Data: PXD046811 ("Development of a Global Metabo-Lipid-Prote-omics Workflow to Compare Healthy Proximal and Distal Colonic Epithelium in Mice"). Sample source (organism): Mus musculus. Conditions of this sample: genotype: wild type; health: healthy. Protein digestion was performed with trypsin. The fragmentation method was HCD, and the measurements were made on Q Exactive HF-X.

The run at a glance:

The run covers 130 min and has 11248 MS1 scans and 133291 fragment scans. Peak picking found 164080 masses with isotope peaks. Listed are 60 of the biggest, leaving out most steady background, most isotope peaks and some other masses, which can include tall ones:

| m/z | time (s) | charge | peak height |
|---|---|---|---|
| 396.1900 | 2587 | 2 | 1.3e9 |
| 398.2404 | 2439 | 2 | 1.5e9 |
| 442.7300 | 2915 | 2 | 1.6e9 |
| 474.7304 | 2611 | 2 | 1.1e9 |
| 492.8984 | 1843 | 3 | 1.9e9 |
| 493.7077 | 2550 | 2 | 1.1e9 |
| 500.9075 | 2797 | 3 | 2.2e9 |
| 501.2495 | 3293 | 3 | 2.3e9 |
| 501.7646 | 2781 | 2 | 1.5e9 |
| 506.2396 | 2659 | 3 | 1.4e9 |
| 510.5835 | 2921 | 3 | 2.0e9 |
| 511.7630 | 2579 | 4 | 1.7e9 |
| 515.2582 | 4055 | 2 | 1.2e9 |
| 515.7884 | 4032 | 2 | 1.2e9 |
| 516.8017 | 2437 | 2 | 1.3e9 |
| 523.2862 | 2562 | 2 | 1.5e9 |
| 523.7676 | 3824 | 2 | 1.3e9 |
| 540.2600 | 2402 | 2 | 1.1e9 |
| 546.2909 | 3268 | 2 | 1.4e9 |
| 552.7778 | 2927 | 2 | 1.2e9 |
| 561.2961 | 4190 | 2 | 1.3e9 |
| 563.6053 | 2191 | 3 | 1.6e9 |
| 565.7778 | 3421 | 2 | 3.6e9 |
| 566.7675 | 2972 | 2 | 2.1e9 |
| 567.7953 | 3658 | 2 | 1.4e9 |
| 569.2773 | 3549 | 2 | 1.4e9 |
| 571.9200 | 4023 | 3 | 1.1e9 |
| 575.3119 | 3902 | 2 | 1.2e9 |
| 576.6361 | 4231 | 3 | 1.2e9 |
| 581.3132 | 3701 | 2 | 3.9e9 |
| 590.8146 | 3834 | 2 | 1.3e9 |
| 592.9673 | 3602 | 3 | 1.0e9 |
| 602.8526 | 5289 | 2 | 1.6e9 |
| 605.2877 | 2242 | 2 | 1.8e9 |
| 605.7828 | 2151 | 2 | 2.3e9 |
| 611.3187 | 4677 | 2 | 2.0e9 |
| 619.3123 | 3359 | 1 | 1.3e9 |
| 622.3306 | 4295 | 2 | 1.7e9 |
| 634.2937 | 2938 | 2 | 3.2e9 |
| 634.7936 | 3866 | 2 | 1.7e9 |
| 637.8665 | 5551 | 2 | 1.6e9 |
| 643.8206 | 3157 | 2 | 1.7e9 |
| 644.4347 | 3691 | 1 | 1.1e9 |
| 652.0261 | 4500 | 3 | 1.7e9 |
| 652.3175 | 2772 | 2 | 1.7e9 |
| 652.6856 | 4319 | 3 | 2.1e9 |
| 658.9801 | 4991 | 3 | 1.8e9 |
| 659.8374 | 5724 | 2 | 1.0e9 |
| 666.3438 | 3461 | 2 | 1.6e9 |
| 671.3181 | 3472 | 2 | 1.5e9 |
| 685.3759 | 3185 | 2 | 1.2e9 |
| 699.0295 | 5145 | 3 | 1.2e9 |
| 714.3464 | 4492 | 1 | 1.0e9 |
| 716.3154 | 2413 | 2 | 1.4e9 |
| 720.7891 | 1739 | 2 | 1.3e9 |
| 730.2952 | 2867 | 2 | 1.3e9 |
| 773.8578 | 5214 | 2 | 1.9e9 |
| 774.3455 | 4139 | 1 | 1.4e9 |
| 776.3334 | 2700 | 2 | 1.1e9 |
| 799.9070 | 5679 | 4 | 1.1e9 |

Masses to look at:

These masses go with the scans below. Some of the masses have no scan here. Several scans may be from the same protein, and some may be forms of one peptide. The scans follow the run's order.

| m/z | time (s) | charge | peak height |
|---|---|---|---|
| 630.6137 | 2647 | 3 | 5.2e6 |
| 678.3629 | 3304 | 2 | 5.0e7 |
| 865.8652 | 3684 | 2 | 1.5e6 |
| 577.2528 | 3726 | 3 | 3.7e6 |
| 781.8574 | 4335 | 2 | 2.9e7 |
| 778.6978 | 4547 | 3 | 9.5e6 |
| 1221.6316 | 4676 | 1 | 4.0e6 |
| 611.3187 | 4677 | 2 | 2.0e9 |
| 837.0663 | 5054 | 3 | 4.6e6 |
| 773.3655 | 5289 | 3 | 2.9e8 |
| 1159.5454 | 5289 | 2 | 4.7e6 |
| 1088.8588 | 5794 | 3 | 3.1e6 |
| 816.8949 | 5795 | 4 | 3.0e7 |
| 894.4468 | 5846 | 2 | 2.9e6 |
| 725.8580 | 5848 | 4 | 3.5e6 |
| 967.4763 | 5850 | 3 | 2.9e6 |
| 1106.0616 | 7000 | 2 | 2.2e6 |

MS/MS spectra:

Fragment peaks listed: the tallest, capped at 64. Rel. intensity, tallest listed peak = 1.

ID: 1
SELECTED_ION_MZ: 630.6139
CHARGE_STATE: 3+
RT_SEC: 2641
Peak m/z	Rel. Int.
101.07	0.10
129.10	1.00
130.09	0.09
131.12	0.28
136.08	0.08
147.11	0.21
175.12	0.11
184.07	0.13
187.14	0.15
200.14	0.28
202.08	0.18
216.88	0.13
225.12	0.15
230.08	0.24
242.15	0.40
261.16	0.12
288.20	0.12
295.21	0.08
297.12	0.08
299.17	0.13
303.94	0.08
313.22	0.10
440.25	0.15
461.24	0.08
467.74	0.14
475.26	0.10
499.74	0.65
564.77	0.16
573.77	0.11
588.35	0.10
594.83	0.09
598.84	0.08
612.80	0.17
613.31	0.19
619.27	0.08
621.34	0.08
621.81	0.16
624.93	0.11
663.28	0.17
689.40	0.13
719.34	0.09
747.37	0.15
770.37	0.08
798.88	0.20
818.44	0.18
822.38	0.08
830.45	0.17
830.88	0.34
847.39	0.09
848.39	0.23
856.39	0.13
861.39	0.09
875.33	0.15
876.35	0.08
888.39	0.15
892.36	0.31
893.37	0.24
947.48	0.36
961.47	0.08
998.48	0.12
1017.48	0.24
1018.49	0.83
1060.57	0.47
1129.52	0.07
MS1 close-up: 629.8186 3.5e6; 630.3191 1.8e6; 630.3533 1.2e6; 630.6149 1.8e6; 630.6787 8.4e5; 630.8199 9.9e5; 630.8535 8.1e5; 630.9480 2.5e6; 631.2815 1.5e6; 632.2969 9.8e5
Explained peaks: 147.11 y1, 998.48 y7, 499.74 y7^2, 830.88 y13^2, 888.39 y14^2, 230.08 b2, 892.36 b8, 129.10 y1-18, 130.09 y1-17, 770.37 y5-17, 467.74 y7-64^2, 798.88 y13-64^2, 822.38 y13-17^2, 856.39 y14-64^2, 875.33 b8-17, 202.08 a2, 624.93 p-17^3, 136.08 imm. Y
Best hit: NDGNYRGDPNW(+31.99)FM(+15.99)KK - unlikely, 30%; or NDGNYRGDP(+15.99)NW(+31.99)FMKK - unlikely, 5%
Localization is not certain.

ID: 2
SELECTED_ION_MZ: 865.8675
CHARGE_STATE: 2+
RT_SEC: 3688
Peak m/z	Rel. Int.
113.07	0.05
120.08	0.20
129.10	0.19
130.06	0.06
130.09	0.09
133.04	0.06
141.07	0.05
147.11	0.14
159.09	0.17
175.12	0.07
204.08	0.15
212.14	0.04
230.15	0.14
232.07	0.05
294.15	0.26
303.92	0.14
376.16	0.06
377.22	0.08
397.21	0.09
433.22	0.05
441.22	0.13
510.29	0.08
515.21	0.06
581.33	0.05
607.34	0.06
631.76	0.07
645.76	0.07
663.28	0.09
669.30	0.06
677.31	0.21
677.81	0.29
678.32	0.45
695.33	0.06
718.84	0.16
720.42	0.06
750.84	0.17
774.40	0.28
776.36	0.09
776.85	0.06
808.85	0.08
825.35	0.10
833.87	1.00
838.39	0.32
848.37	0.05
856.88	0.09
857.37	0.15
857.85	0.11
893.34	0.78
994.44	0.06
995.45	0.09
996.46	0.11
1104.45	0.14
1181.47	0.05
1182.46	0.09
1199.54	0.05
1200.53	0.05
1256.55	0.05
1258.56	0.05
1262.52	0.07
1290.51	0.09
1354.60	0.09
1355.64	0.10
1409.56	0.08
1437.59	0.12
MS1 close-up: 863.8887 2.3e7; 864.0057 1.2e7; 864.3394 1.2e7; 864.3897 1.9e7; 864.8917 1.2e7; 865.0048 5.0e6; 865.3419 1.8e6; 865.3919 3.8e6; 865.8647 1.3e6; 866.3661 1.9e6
Explained peaks: 147.11 y1, 294.15 y2, 441.22 y3, 838.39 y6, 750.84 y12^2, 893.34 b8, 1290.51 b11, 645.76 b11^2, 1437.59 b12, 129.10 y1-18, 130.09 y1-17, 230.15 y2-64, 377.22 y3-64, 774.40 y6-64, 718.84 y12-64^2, 1262.52 a11, 833.87 p-64^2, 120.08 imm. F, 159.09 imm. W
Best hit: N(+0.98)DGNYRGDPNWFM(+15.99)K - likely, 80%

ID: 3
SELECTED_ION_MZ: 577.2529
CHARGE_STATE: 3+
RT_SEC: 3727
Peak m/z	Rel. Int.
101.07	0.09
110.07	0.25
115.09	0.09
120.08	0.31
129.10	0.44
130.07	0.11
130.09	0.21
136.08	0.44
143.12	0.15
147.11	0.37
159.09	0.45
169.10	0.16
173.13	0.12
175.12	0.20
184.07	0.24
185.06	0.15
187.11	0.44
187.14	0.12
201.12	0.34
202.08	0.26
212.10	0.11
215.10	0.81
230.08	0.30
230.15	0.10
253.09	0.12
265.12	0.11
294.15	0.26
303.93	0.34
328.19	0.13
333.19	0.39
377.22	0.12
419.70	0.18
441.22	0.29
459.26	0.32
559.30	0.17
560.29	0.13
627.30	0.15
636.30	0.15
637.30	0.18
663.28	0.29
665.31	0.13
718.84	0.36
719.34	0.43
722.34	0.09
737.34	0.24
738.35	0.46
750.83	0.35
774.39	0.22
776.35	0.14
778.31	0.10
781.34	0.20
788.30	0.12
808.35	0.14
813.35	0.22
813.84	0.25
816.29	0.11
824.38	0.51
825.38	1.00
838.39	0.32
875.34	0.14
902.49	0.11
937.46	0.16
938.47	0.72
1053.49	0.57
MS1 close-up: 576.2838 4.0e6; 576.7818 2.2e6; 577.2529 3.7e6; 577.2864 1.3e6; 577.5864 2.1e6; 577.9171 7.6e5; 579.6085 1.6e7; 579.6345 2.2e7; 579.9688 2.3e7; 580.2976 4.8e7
Explained peaks: 147.11 y1, 294.15 y2, 441.22 y3, 627.30 y4, 838.39 y6, 419.70 y6^2, 665.31 y10^2, 750.83 y12^2, 808.35 y13^2, 230.08 b2, 129.10 y1-18, 130.09 y1-17, 230.15 y2-64, 377.22 y3-64, 718.84 y12-64^2, 776.35 y13-64^2, 875.34 b8-17, 202.08 a2, 120.08 imm. F, 136.08 imm. Y, 159.09 imm. W, 719.34 y12-64^2 isotope
Best hit: NDGNYRGDPNWFM(+15.99)K - confident, 99%
Probably co-isolated: VDLSTSTDWK, charge 2, m/z 576.28; its peaks: 215.10 b2, 328.19 b3, 333.19 y2, 636.30 y5, 824.38 y7, 937.46 y8

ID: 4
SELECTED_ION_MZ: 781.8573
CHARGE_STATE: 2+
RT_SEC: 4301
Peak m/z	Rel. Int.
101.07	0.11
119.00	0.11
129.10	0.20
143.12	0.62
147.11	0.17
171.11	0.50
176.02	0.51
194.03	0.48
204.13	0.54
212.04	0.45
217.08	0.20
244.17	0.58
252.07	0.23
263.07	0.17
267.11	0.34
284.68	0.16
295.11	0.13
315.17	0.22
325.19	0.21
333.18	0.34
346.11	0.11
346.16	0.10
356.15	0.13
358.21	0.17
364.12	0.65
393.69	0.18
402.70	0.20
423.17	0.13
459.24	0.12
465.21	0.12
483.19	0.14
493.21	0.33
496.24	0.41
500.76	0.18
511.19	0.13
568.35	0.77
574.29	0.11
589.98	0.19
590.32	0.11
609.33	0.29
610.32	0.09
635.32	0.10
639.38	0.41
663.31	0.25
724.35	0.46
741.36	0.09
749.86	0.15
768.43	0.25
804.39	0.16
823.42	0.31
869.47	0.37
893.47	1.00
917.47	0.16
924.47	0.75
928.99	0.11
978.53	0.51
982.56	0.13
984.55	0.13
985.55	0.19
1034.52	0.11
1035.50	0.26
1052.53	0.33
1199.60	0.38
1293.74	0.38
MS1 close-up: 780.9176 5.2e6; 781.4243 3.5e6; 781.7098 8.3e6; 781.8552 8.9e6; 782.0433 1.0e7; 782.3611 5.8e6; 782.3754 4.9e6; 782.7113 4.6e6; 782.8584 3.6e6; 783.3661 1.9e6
Explained peaks: 147.11 y1, 204.13 y2, 333.18 y3, 496.24 y4, 609.33 y5, 724.35 y6, 823.42 y7, 924.47 y8, 1052.53 y9, 1199.60 y10, 217.08 b2, 364.12 b3, 511.19 b4, 129.10 y1-18, 315.17 y3-18, 1034.52 y9-18, 1035.50 y9-17, 346.11 b3-18, 483.19 a4, 749.86 p-64^2, 423.17 int M(+15.99)FQ, 101.07 imm. Q
Best hit: TDM(+15.99)FQTVDLYEGK - confident, 99%

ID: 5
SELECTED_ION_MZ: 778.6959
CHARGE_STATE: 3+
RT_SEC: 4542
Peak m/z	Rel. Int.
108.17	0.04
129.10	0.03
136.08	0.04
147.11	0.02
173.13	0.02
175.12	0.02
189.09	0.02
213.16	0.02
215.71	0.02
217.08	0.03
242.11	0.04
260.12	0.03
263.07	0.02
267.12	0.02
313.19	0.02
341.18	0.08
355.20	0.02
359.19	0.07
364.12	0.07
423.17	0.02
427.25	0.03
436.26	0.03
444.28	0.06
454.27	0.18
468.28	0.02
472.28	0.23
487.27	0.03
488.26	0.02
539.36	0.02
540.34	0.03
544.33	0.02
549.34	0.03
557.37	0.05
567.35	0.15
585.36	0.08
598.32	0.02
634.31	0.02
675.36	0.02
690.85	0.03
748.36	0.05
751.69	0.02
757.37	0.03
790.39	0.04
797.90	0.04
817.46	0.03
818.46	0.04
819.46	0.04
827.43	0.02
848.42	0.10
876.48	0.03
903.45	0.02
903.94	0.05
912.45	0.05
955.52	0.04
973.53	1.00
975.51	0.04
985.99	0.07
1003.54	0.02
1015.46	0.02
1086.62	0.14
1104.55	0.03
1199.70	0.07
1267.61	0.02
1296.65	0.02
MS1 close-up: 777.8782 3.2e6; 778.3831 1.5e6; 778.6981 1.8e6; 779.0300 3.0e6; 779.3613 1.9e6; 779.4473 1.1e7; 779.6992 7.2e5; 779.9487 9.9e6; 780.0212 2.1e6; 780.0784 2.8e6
Against scan 4, this peptide measures about 771.37 Da heavier. Shared peaks include that scan's b2 and b3. Shifted by that mass: scan 4's y2 to 975.51 (y9 here), y3 to 1104.55 (y10 here), y4 to 1267.61 (y11 here).
Explained peaks: 175.12 y1, 544.33 y5, 675.36 y6, 790.39 y7, 975.51 y9, 488.26 y9^2, 1104.55 y10, 1267.61 y11, 634.31 y11^2, 690.85 y12^2, 748.36 y13^2, 797.90 y14^2, 848.42 y15^2, 912.45 y16^2, 985.99 y17^2, 217.08 b2, 364.12 b3, 903.45 y16-18^2, 903.94 y16-17^2, 189.09 a2, 757.37 p-64^3, 423.17 int M(+15.99)FQ, 136.08 imm. Y
Best hit: TDM(+15.99)FQTVDLYEGKDMAAVQR - confident, 99%
Probably co-isolated: TGTVLIPGTTQLTQK, charge 2, m/z 779.45; its peaks: 147.11 y1, 260.12 b3, 359.19 b4, 472.28 b5, 585.36 b6, 819.46 y7, 876.48 y8, 973.53 y9, 1086.62 y10, 1199.70 y11

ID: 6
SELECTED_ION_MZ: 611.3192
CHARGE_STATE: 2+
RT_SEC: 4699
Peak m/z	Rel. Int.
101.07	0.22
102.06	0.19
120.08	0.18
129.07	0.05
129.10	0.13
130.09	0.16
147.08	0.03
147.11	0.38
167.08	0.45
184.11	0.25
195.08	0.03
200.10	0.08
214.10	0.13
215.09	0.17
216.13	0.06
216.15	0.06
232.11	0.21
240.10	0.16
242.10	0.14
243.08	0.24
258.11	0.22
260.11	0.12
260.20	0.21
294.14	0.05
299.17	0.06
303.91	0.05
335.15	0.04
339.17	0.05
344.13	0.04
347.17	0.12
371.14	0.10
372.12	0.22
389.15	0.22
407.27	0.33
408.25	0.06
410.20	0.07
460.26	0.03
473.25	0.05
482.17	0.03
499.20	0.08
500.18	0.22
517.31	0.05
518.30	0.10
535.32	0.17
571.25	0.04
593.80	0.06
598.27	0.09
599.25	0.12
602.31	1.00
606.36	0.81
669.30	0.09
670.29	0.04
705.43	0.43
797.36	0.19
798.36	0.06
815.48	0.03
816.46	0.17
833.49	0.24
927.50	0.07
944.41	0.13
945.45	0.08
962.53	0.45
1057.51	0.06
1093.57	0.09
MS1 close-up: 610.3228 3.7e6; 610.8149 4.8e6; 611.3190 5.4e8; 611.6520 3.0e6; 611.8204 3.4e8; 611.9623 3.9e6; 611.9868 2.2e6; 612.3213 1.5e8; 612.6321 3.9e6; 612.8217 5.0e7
Explained peaks: 147.11 y1, 260.20 y2, 407.27 y3, 535.32 y4, 606.36 y5, 705.43 y6, 833.49 y7, 962.53 y8, 1093.57 y9, 260.11 b2, 389.15 b3, 129.10 y1-18, 130.09 y1-17, 517.31 y4-18, 518.30 y4-17, 816.46 y7-17, 473.25 y8-17^2, 242.10 b2-18, 243.08 b2-17, 371.14 b3-18, 372.12 b3-17, 499.20 b4-18, 500.18 b4-17, 598.27 b5-18, 599.25 b5-17, 670.29 b6-17, 797.36 b7-18, 1057.51 b9-18, 101.07 a1, 232.11 a2, 602.31 p-18^2, 200.10 int AQ, 240.10 int EQ-18, 258.11 int EQ, 299.17 int QVA, 347.17 int AQF, 460.26 int AQFL, 102.06 imm. E, 120.08 imm. F
Best hit: QMEQVAQFLK - confident, 99%

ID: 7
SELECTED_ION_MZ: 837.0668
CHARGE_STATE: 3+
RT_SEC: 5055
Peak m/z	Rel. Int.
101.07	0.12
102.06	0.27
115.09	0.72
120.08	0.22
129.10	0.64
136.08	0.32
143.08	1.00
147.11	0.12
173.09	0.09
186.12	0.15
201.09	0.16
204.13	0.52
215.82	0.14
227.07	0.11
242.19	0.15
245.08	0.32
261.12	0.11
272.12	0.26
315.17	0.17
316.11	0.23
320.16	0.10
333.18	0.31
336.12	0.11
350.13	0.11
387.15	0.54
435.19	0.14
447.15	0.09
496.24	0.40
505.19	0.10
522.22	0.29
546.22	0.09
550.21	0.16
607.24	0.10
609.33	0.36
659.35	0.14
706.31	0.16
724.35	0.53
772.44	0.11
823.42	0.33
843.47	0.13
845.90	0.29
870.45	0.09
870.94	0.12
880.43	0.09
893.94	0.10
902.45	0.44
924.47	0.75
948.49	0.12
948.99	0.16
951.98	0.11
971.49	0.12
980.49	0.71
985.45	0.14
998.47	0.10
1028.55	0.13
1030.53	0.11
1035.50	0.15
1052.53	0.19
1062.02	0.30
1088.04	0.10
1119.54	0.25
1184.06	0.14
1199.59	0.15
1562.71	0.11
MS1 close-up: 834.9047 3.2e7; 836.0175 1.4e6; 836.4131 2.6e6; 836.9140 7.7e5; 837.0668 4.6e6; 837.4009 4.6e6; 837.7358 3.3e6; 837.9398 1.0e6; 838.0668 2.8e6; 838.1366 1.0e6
Relative to scan 4, this peptide measures about 946.48 Da heavier. Recurring here: that scan's y3, y4, y5, y6, y7, y8, y9 and y10.
Explained peaks: 147.11 y1, 204.13 y2, 333.18 y3, 496.24 y4, 609.33 y5, 724.35 y6, 823.42 y7, 924.47 y8, 1052.53 y9, 1199.59 y10, 1562.71 y13, 845.90 y14^2, 902.45 y15^2, 951.98 y16^2, 980.49 y17^2, 1062.02 y18^2, 1119.54 y19^2, 1184.06 y20^2, 143.08 b2, 272.12 b3, 387.15 b4, 550.21 b5, 607.24 b6, 706.31 b7, 129.10 y1-18, 186.12 y2-18, 315.17 y3-18, 1035.50 y9-17, 870.45 y15-64^2, 893.94 y15-17^2, 948.49 y17-64^2, 971.49 y17-18^2, 1030.53 b10-18, 998.47 b18-18^2, 115.09 a2, 522.22 a5, 173.09 int AE-28, 201.09 int AE, 227.07 int ED-18, 242.19 int IK, 245.08 int ED, 316.11 int AED, 320.16 int YGV, 336.12 int DYG, 350.13 int YEG, 435.19 int DYGV, 101.07 imm. Q, 102.06 imm. E, 120.08 imm. F, 136.08 imm. Y, 870.94 y15-64^2 isotope, 948.99 y17-64^2 isotope
Best hit: AAEDYGVIKTDM(+15.99)FQTVDLYEGK - confident, 99%

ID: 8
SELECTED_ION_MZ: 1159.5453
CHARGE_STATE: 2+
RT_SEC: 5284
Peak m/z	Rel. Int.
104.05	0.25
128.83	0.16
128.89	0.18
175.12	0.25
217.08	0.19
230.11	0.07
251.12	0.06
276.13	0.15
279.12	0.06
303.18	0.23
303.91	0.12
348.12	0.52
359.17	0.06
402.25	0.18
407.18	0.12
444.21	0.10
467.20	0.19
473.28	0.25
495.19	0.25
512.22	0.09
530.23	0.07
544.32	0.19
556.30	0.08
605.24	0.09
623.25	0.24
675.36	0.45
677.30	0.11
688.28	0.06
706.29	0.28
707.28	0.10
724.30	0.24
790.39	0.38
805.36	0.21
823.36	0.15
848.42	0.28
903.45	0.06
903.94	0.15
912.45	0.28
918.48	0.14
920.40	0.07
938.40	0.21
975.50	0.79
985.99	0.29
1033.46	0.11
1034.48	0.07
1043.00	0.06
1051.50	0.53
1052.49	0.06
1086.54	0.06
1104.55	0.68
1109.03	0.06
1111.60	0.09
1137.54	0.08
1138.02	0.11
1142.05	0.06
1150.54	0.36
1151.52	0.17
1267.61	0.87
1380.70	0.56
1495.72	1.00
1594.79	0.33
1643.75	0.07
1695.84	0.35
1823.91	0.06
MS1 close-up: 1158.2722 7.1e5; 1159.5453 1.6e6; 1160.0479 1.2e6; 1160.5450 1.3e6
Relative to scan 5, the neutral mass is about 15.99 Da lighter. Recurring here: scan 5's y6, y7, y9, y10, y11, y15^2, y16^2 and y17^2. Moved by the same mass: scan 5's b3 to 348.12.
Explained peaks: 175.12 y1, 303.18 y2, 402.25 y3, 473.28 y4, 544.32 y5, 675.36 y6, 790.39 y7, 918.48 y8, 975.50 y9, 1104.55 y10, 1267.61 y11, 1380.70 y12, 1495.72 y13, 1594.79 y14, 1695.84 y15, 848.42 y15^2, 1823.91 y16, 912.45 y16^2, 985.99 y17^2, 1051.50 y18^2, 1109.03 y19^2, 217.08 b2, 348.12 b3, 495.19 b4, 623.25 b5, 724.30 b6, 823.36 b7, 938.40 b8, 1086.54 y10-18, 903.45 y16-18^2, 903.94 y16-17^2, 1043.00 y18-17^2, 605.24 b5-18, 706.29 b6-18, 707.28 b6-17, 805.36 b7-18, 1033.46 b9-18, 467.20 a4, 1150.54 p-18^2, 230.11 int QT, 251.12 int MF-28, 276.13 int FQ, 279.12 int MF, 407.18 int MFQ, 444.21 int QTVD, 104.05 imm. M
Best hit: TDMFQTVDLYEGKDMAAVQR - confident, 99%

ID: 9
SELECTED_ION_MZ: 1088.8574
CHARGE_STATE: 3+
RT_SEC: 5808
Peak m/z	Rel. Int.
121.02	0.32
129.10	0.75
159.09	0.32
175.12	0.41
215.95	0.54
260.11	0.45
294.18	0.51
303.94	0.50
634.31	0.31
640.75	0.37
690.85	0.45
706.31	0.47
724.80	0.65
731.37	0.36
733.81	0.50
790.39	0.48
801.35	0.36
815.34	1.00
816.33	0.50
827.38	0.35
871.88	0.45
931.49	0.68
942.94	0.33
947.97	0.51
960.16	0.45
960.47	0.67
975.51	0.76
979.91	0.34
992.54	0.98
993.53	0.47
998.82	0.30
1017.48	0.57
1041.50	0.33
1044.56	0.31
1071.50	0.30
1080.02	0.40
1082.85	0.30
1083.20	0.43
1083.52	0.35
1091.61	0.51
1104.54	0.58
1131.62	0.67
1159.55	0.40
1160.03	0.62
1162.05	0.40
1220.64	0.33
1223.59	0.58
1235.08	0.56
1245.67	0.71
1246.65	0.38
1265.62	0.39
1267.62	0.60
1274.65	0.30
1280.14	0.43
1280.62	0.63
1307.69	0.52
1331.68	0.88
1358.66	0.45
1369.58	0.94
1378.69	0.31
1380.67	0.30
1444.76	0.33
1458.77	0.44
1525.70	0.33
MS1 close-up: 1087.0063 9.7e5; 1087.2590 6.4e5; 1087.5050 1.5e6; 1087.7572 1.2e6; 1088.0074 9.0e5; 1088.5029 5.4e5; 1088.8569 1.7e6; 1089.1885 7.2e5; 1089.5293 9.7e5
Compared with scan 8, the neutral mass is about 946.47 Da heavier. Recurring here: that scan's y1, y7, y9, y10 and y11.
Explained peaks: 175.12 y1, 790.39 y7, 975.51 y9, 1104.54 y10, 1267.62 y11, 634.31 y11^2, 690.85 y12^2, 1159.55 y20^2, 1223.59 y21^2, 1280.14 y22^2, 1041.50 y27^3, 706.31 b7, 942.94 b17^2, 827.38 b15-17^2, 1082.85 p-18^3
Best hit: AAEDYGVIKTDMFQTVDLYEGKDMAAVQR - probable, 90%

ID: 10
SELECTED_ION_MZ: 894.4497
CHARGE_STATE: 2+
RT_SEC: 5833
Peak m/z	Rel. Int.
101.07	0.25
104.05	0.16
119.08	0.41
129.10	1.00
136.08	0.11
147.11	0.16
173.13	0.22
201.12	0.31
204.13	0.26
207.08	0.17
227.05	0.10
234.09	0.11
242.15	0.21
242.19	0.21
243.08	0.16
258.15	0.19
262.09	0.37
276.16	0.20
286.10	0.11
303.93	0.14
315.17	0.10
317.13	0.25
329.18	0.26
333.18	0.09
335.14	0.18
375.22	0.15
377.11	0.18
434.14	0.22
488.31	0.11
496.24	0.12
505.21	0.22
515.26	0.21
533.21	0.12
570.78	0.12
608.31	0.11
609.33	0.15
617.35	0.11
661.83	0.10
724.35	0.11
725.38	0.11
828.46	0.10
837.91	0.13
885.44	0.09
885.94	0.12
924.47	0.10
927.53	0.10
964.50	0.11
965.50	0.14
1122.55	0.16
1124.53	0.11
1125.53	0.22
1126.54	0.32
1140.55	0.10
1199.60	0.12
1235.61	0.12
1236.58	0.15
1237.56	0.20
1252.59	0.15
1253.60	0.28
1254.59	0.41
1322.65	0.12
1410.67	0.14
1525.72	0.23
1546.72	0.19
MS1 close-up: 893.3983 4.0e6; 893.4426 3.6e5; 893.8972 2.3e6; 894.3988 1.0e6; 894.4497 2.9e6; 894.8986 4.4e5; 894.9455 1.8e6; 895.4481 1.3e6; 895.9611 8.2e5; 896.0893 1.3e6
Compared with scan 4, this peptide measures about 225.18 Da heavier. The peaks in common include that scan's y1, y2, y3, y4, y5, y6, y8 and y10.
Explained peaks: 147.11 y1, 204.13 y2, 333.18 y3, 496.24 y4, 609.33 y5, 724.35 y6, 924.47 y8, 1199.60 y10, 1546.72 y13, 837.91 y14^2, 242.19 b2, 129.10 y1-18, 315.17 y3-18, 885.44 p-18^2, 885.94 p-17^2, 101.07 imm. Q, 104.05 imm. M, 136.08 imm. Y
Best hit: IKTDMFQTVDLYEGK - confident, 99%

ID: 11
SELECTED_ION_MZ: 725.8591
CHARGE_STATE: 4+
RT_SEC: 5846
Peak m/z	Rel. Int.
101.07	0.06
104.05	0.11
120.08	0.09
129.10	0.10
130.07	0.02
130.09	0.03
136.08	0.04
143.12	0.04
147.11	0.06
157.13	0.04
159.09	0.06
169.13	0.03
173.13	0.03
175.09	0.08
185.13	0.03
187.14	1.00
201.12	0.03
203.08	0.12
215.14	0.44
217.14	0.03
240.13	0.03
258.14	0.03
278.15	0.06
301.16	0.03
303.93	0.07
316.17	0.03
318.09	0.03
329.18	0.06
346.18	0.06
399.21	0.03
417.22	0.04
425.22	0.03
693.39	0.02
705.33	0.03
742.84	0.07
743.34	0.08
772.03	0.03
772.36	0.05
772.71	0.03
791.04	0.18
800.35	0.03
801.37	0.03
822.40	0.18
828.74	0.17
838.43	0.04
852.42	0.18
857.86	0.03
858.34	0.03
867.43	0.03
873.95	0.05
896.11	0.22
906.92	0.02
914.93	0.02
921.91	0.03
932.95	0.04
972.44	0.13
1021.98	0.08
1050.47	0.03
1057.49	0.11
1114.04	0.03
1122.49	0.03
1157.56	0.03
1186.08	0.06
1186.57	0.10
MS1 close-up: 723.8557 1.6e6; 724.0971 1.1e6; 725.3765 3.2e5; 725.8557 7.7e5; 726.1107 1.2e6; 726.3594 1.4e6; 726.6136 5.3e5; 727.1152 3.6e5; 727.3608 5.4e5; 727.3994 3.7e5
Explained peaks: 147.11 y1, 278.15 y2, 425.22 y3, 822.40 y6, 742.84 y12^2, 800.35 y13^2, 857.86 y14^2, 921.91 y15^2, 972.44 y16^2, 1021.98 y17^2, 1057.49 y18^2, 705.33 y18^3, 1114.04 y19^2, 1157.56 y20^2, 772.03 y20^3, 1186.08 y21^2, 791.04 y21^3, 828.74 y22^3, 852.42 y23^3, 896.11 y24^3, 215.14 b2, 346.18 b3, 417.22 b4, 129.10 y1-18, 130.09 y1-17, 399.21 b4-18, 867.43 b17-17^2, 187.14 a2, 157.13 int AL-28, 173.13 int SL-28, 175.09 int MA-28, 185.13 int AL, 201.12 int SL, 203.08 int MA, 240.13 int LGS-18, 258.14 int LGS, 316.17 int LMA, 329.18 int ALGS, 104.05 imm. M, 120.08 imm. F, 136.08 imm. Y, 159.09 imm. W, 743.34 y12^2 isotope
Best hit: TLMALGSLAVTKN(+0.98)DGNYRGDPNWFMK - probable, 95%

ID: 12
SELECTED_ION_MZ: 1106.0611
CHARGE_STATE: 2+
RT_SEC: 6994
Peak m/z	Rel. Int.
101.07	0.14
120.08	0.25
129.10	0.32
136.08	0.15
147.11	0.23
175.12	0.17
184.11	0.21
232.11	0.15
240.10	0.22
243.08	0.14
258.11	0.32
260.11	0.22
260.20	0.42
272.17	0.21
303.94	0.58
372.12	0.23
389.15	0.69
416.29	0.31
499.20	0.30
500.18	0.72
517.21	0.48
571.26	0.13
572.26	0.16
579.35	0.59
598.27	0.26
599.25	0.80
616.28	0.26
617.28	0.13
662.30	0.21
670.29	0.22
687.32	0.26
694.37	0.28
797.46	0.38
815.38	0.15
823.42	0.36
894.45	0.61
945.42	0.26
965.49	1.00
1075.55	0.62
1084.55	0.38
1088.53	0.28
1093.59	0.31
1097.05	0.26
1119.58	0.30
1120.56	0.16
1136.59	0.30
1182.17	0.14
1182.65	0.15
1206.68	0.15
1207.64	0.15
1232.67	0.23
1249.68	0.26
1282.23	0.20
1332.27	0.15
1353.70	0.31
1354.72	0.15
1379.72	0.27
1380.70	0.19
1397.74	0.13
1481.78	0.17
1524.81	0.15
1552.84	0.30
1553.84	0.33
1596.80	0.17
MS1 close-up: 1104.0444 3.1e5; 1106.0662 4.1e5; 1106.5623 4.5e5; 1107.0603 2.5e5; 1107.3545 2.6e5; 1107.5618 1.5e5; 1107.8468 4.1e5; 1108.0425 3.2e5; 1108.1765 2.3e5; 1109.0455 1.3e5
Relative to scan 6, the neutral mass is about 989.48 Da heavier. The peaks in common include scan 6's b2, b3, y1 and y2. Shifted by that mass: that scan's y4 to 1524.81 (y13 here).
Explained peaks: 147.11 y1, 260.20 y2, 416.29 y4, 579.35 y5, 694.37 y6, 823.42 y7, 894.45 y8, 965.49 y9, 1136.59 y10, 1249.68 y11, 1524.81 y13, 260.11 b2, 389.15 b3, 517.21 b4, 616.28 b5, 687.32 b6, 815.38 b7, 129.10 y1-18, 1119.58 y10-17, 1379.72 y12-17, 243.08 b2-17, 372.12 b3-17, 499.20 b4-18, 500.18 b4-17, 598.27 b5-18, 599.25 b5-17, 670.29 b6-17, 945.42 b8-17, 101.07 a1, 232.11 a2, 1097.05 p-18^2, 240.10 int EQ-18, 258.11 int EQ, 120.08 imm. F, 136.08 imm. Y
Best hit: QMEQVAQFLK(+43.01)AAEDYGVIK - probable, 90%

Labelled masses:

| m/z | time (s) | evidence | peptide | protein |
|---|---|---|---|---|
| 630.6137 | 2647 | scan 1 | NDGNYRGDPNW(+31.99)FM(+15.99)KK (only a guess) | Tagln, if the peptide is right |
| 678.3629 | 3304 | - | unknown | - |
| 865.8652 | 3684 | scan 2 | N(+0.98)DGNYRGDPNWFM(+15.99)K (uncertain) | Tagln, if the peptide is right |
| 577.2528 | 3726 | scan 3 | NDGNYRGDPNWFM(+15.99)K | Tagln |
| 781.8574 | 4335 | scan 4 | TDM(+15.99)FQTVDLYEGK | Tagln |
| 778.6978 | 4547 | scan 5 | TDM(+15.99)FQTVDLYEGKDMAAVQR | Tagln |
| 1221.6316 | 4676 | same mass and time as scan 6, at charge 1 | QMEQVAQFLK | Tagln |
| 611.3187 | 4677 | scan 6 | QMEQVAQFLK | Tagln |
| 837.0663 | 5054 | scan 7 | AAEDYGVIKTDM(+15.99)FQTVDLYEGK | Tagln |
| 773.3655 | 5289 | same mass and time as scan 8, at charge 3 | TDMFQTVDLYEGKDMAAVQR | Tagln |
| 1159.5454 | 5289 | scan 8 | TDMFQTVDLYEGKDMAAVQR | Tagln |
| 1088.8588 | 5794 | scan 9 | AAEDYGVIKTDMFQTVDLYEGKDMAAVQR | Tagln |
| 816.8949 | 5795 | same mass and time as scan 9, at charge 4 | AAEDYGVIKTDMFQTVDLYEGKDMAAVQR | Tagln |
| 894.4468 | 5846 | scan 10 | IKTDMFQTVDLYEGK | Tagln |
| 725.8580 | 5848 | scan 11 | TLMALGSLAVTKN(+0.98)DGNYRGDPNWFMK | Tagln |
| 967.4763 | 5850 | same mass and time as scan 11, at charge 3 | TLMALGSLAVTKN(+0.98)DGNYRGDPNWFMK | Tagln |
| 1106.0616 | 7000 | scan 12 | QMEQVAQFLK(+43.01)AAEDYGVIK | Tagln |

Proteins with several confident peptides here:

- Scans 3, 4, 5, 6, 7, 8, 9, 10, 11 and 12: 9 peptides of Transgelin (Tagln, P37804). These scans cover residues 90-154 of its 201 residues. Scans 1 and 2 may belong here too.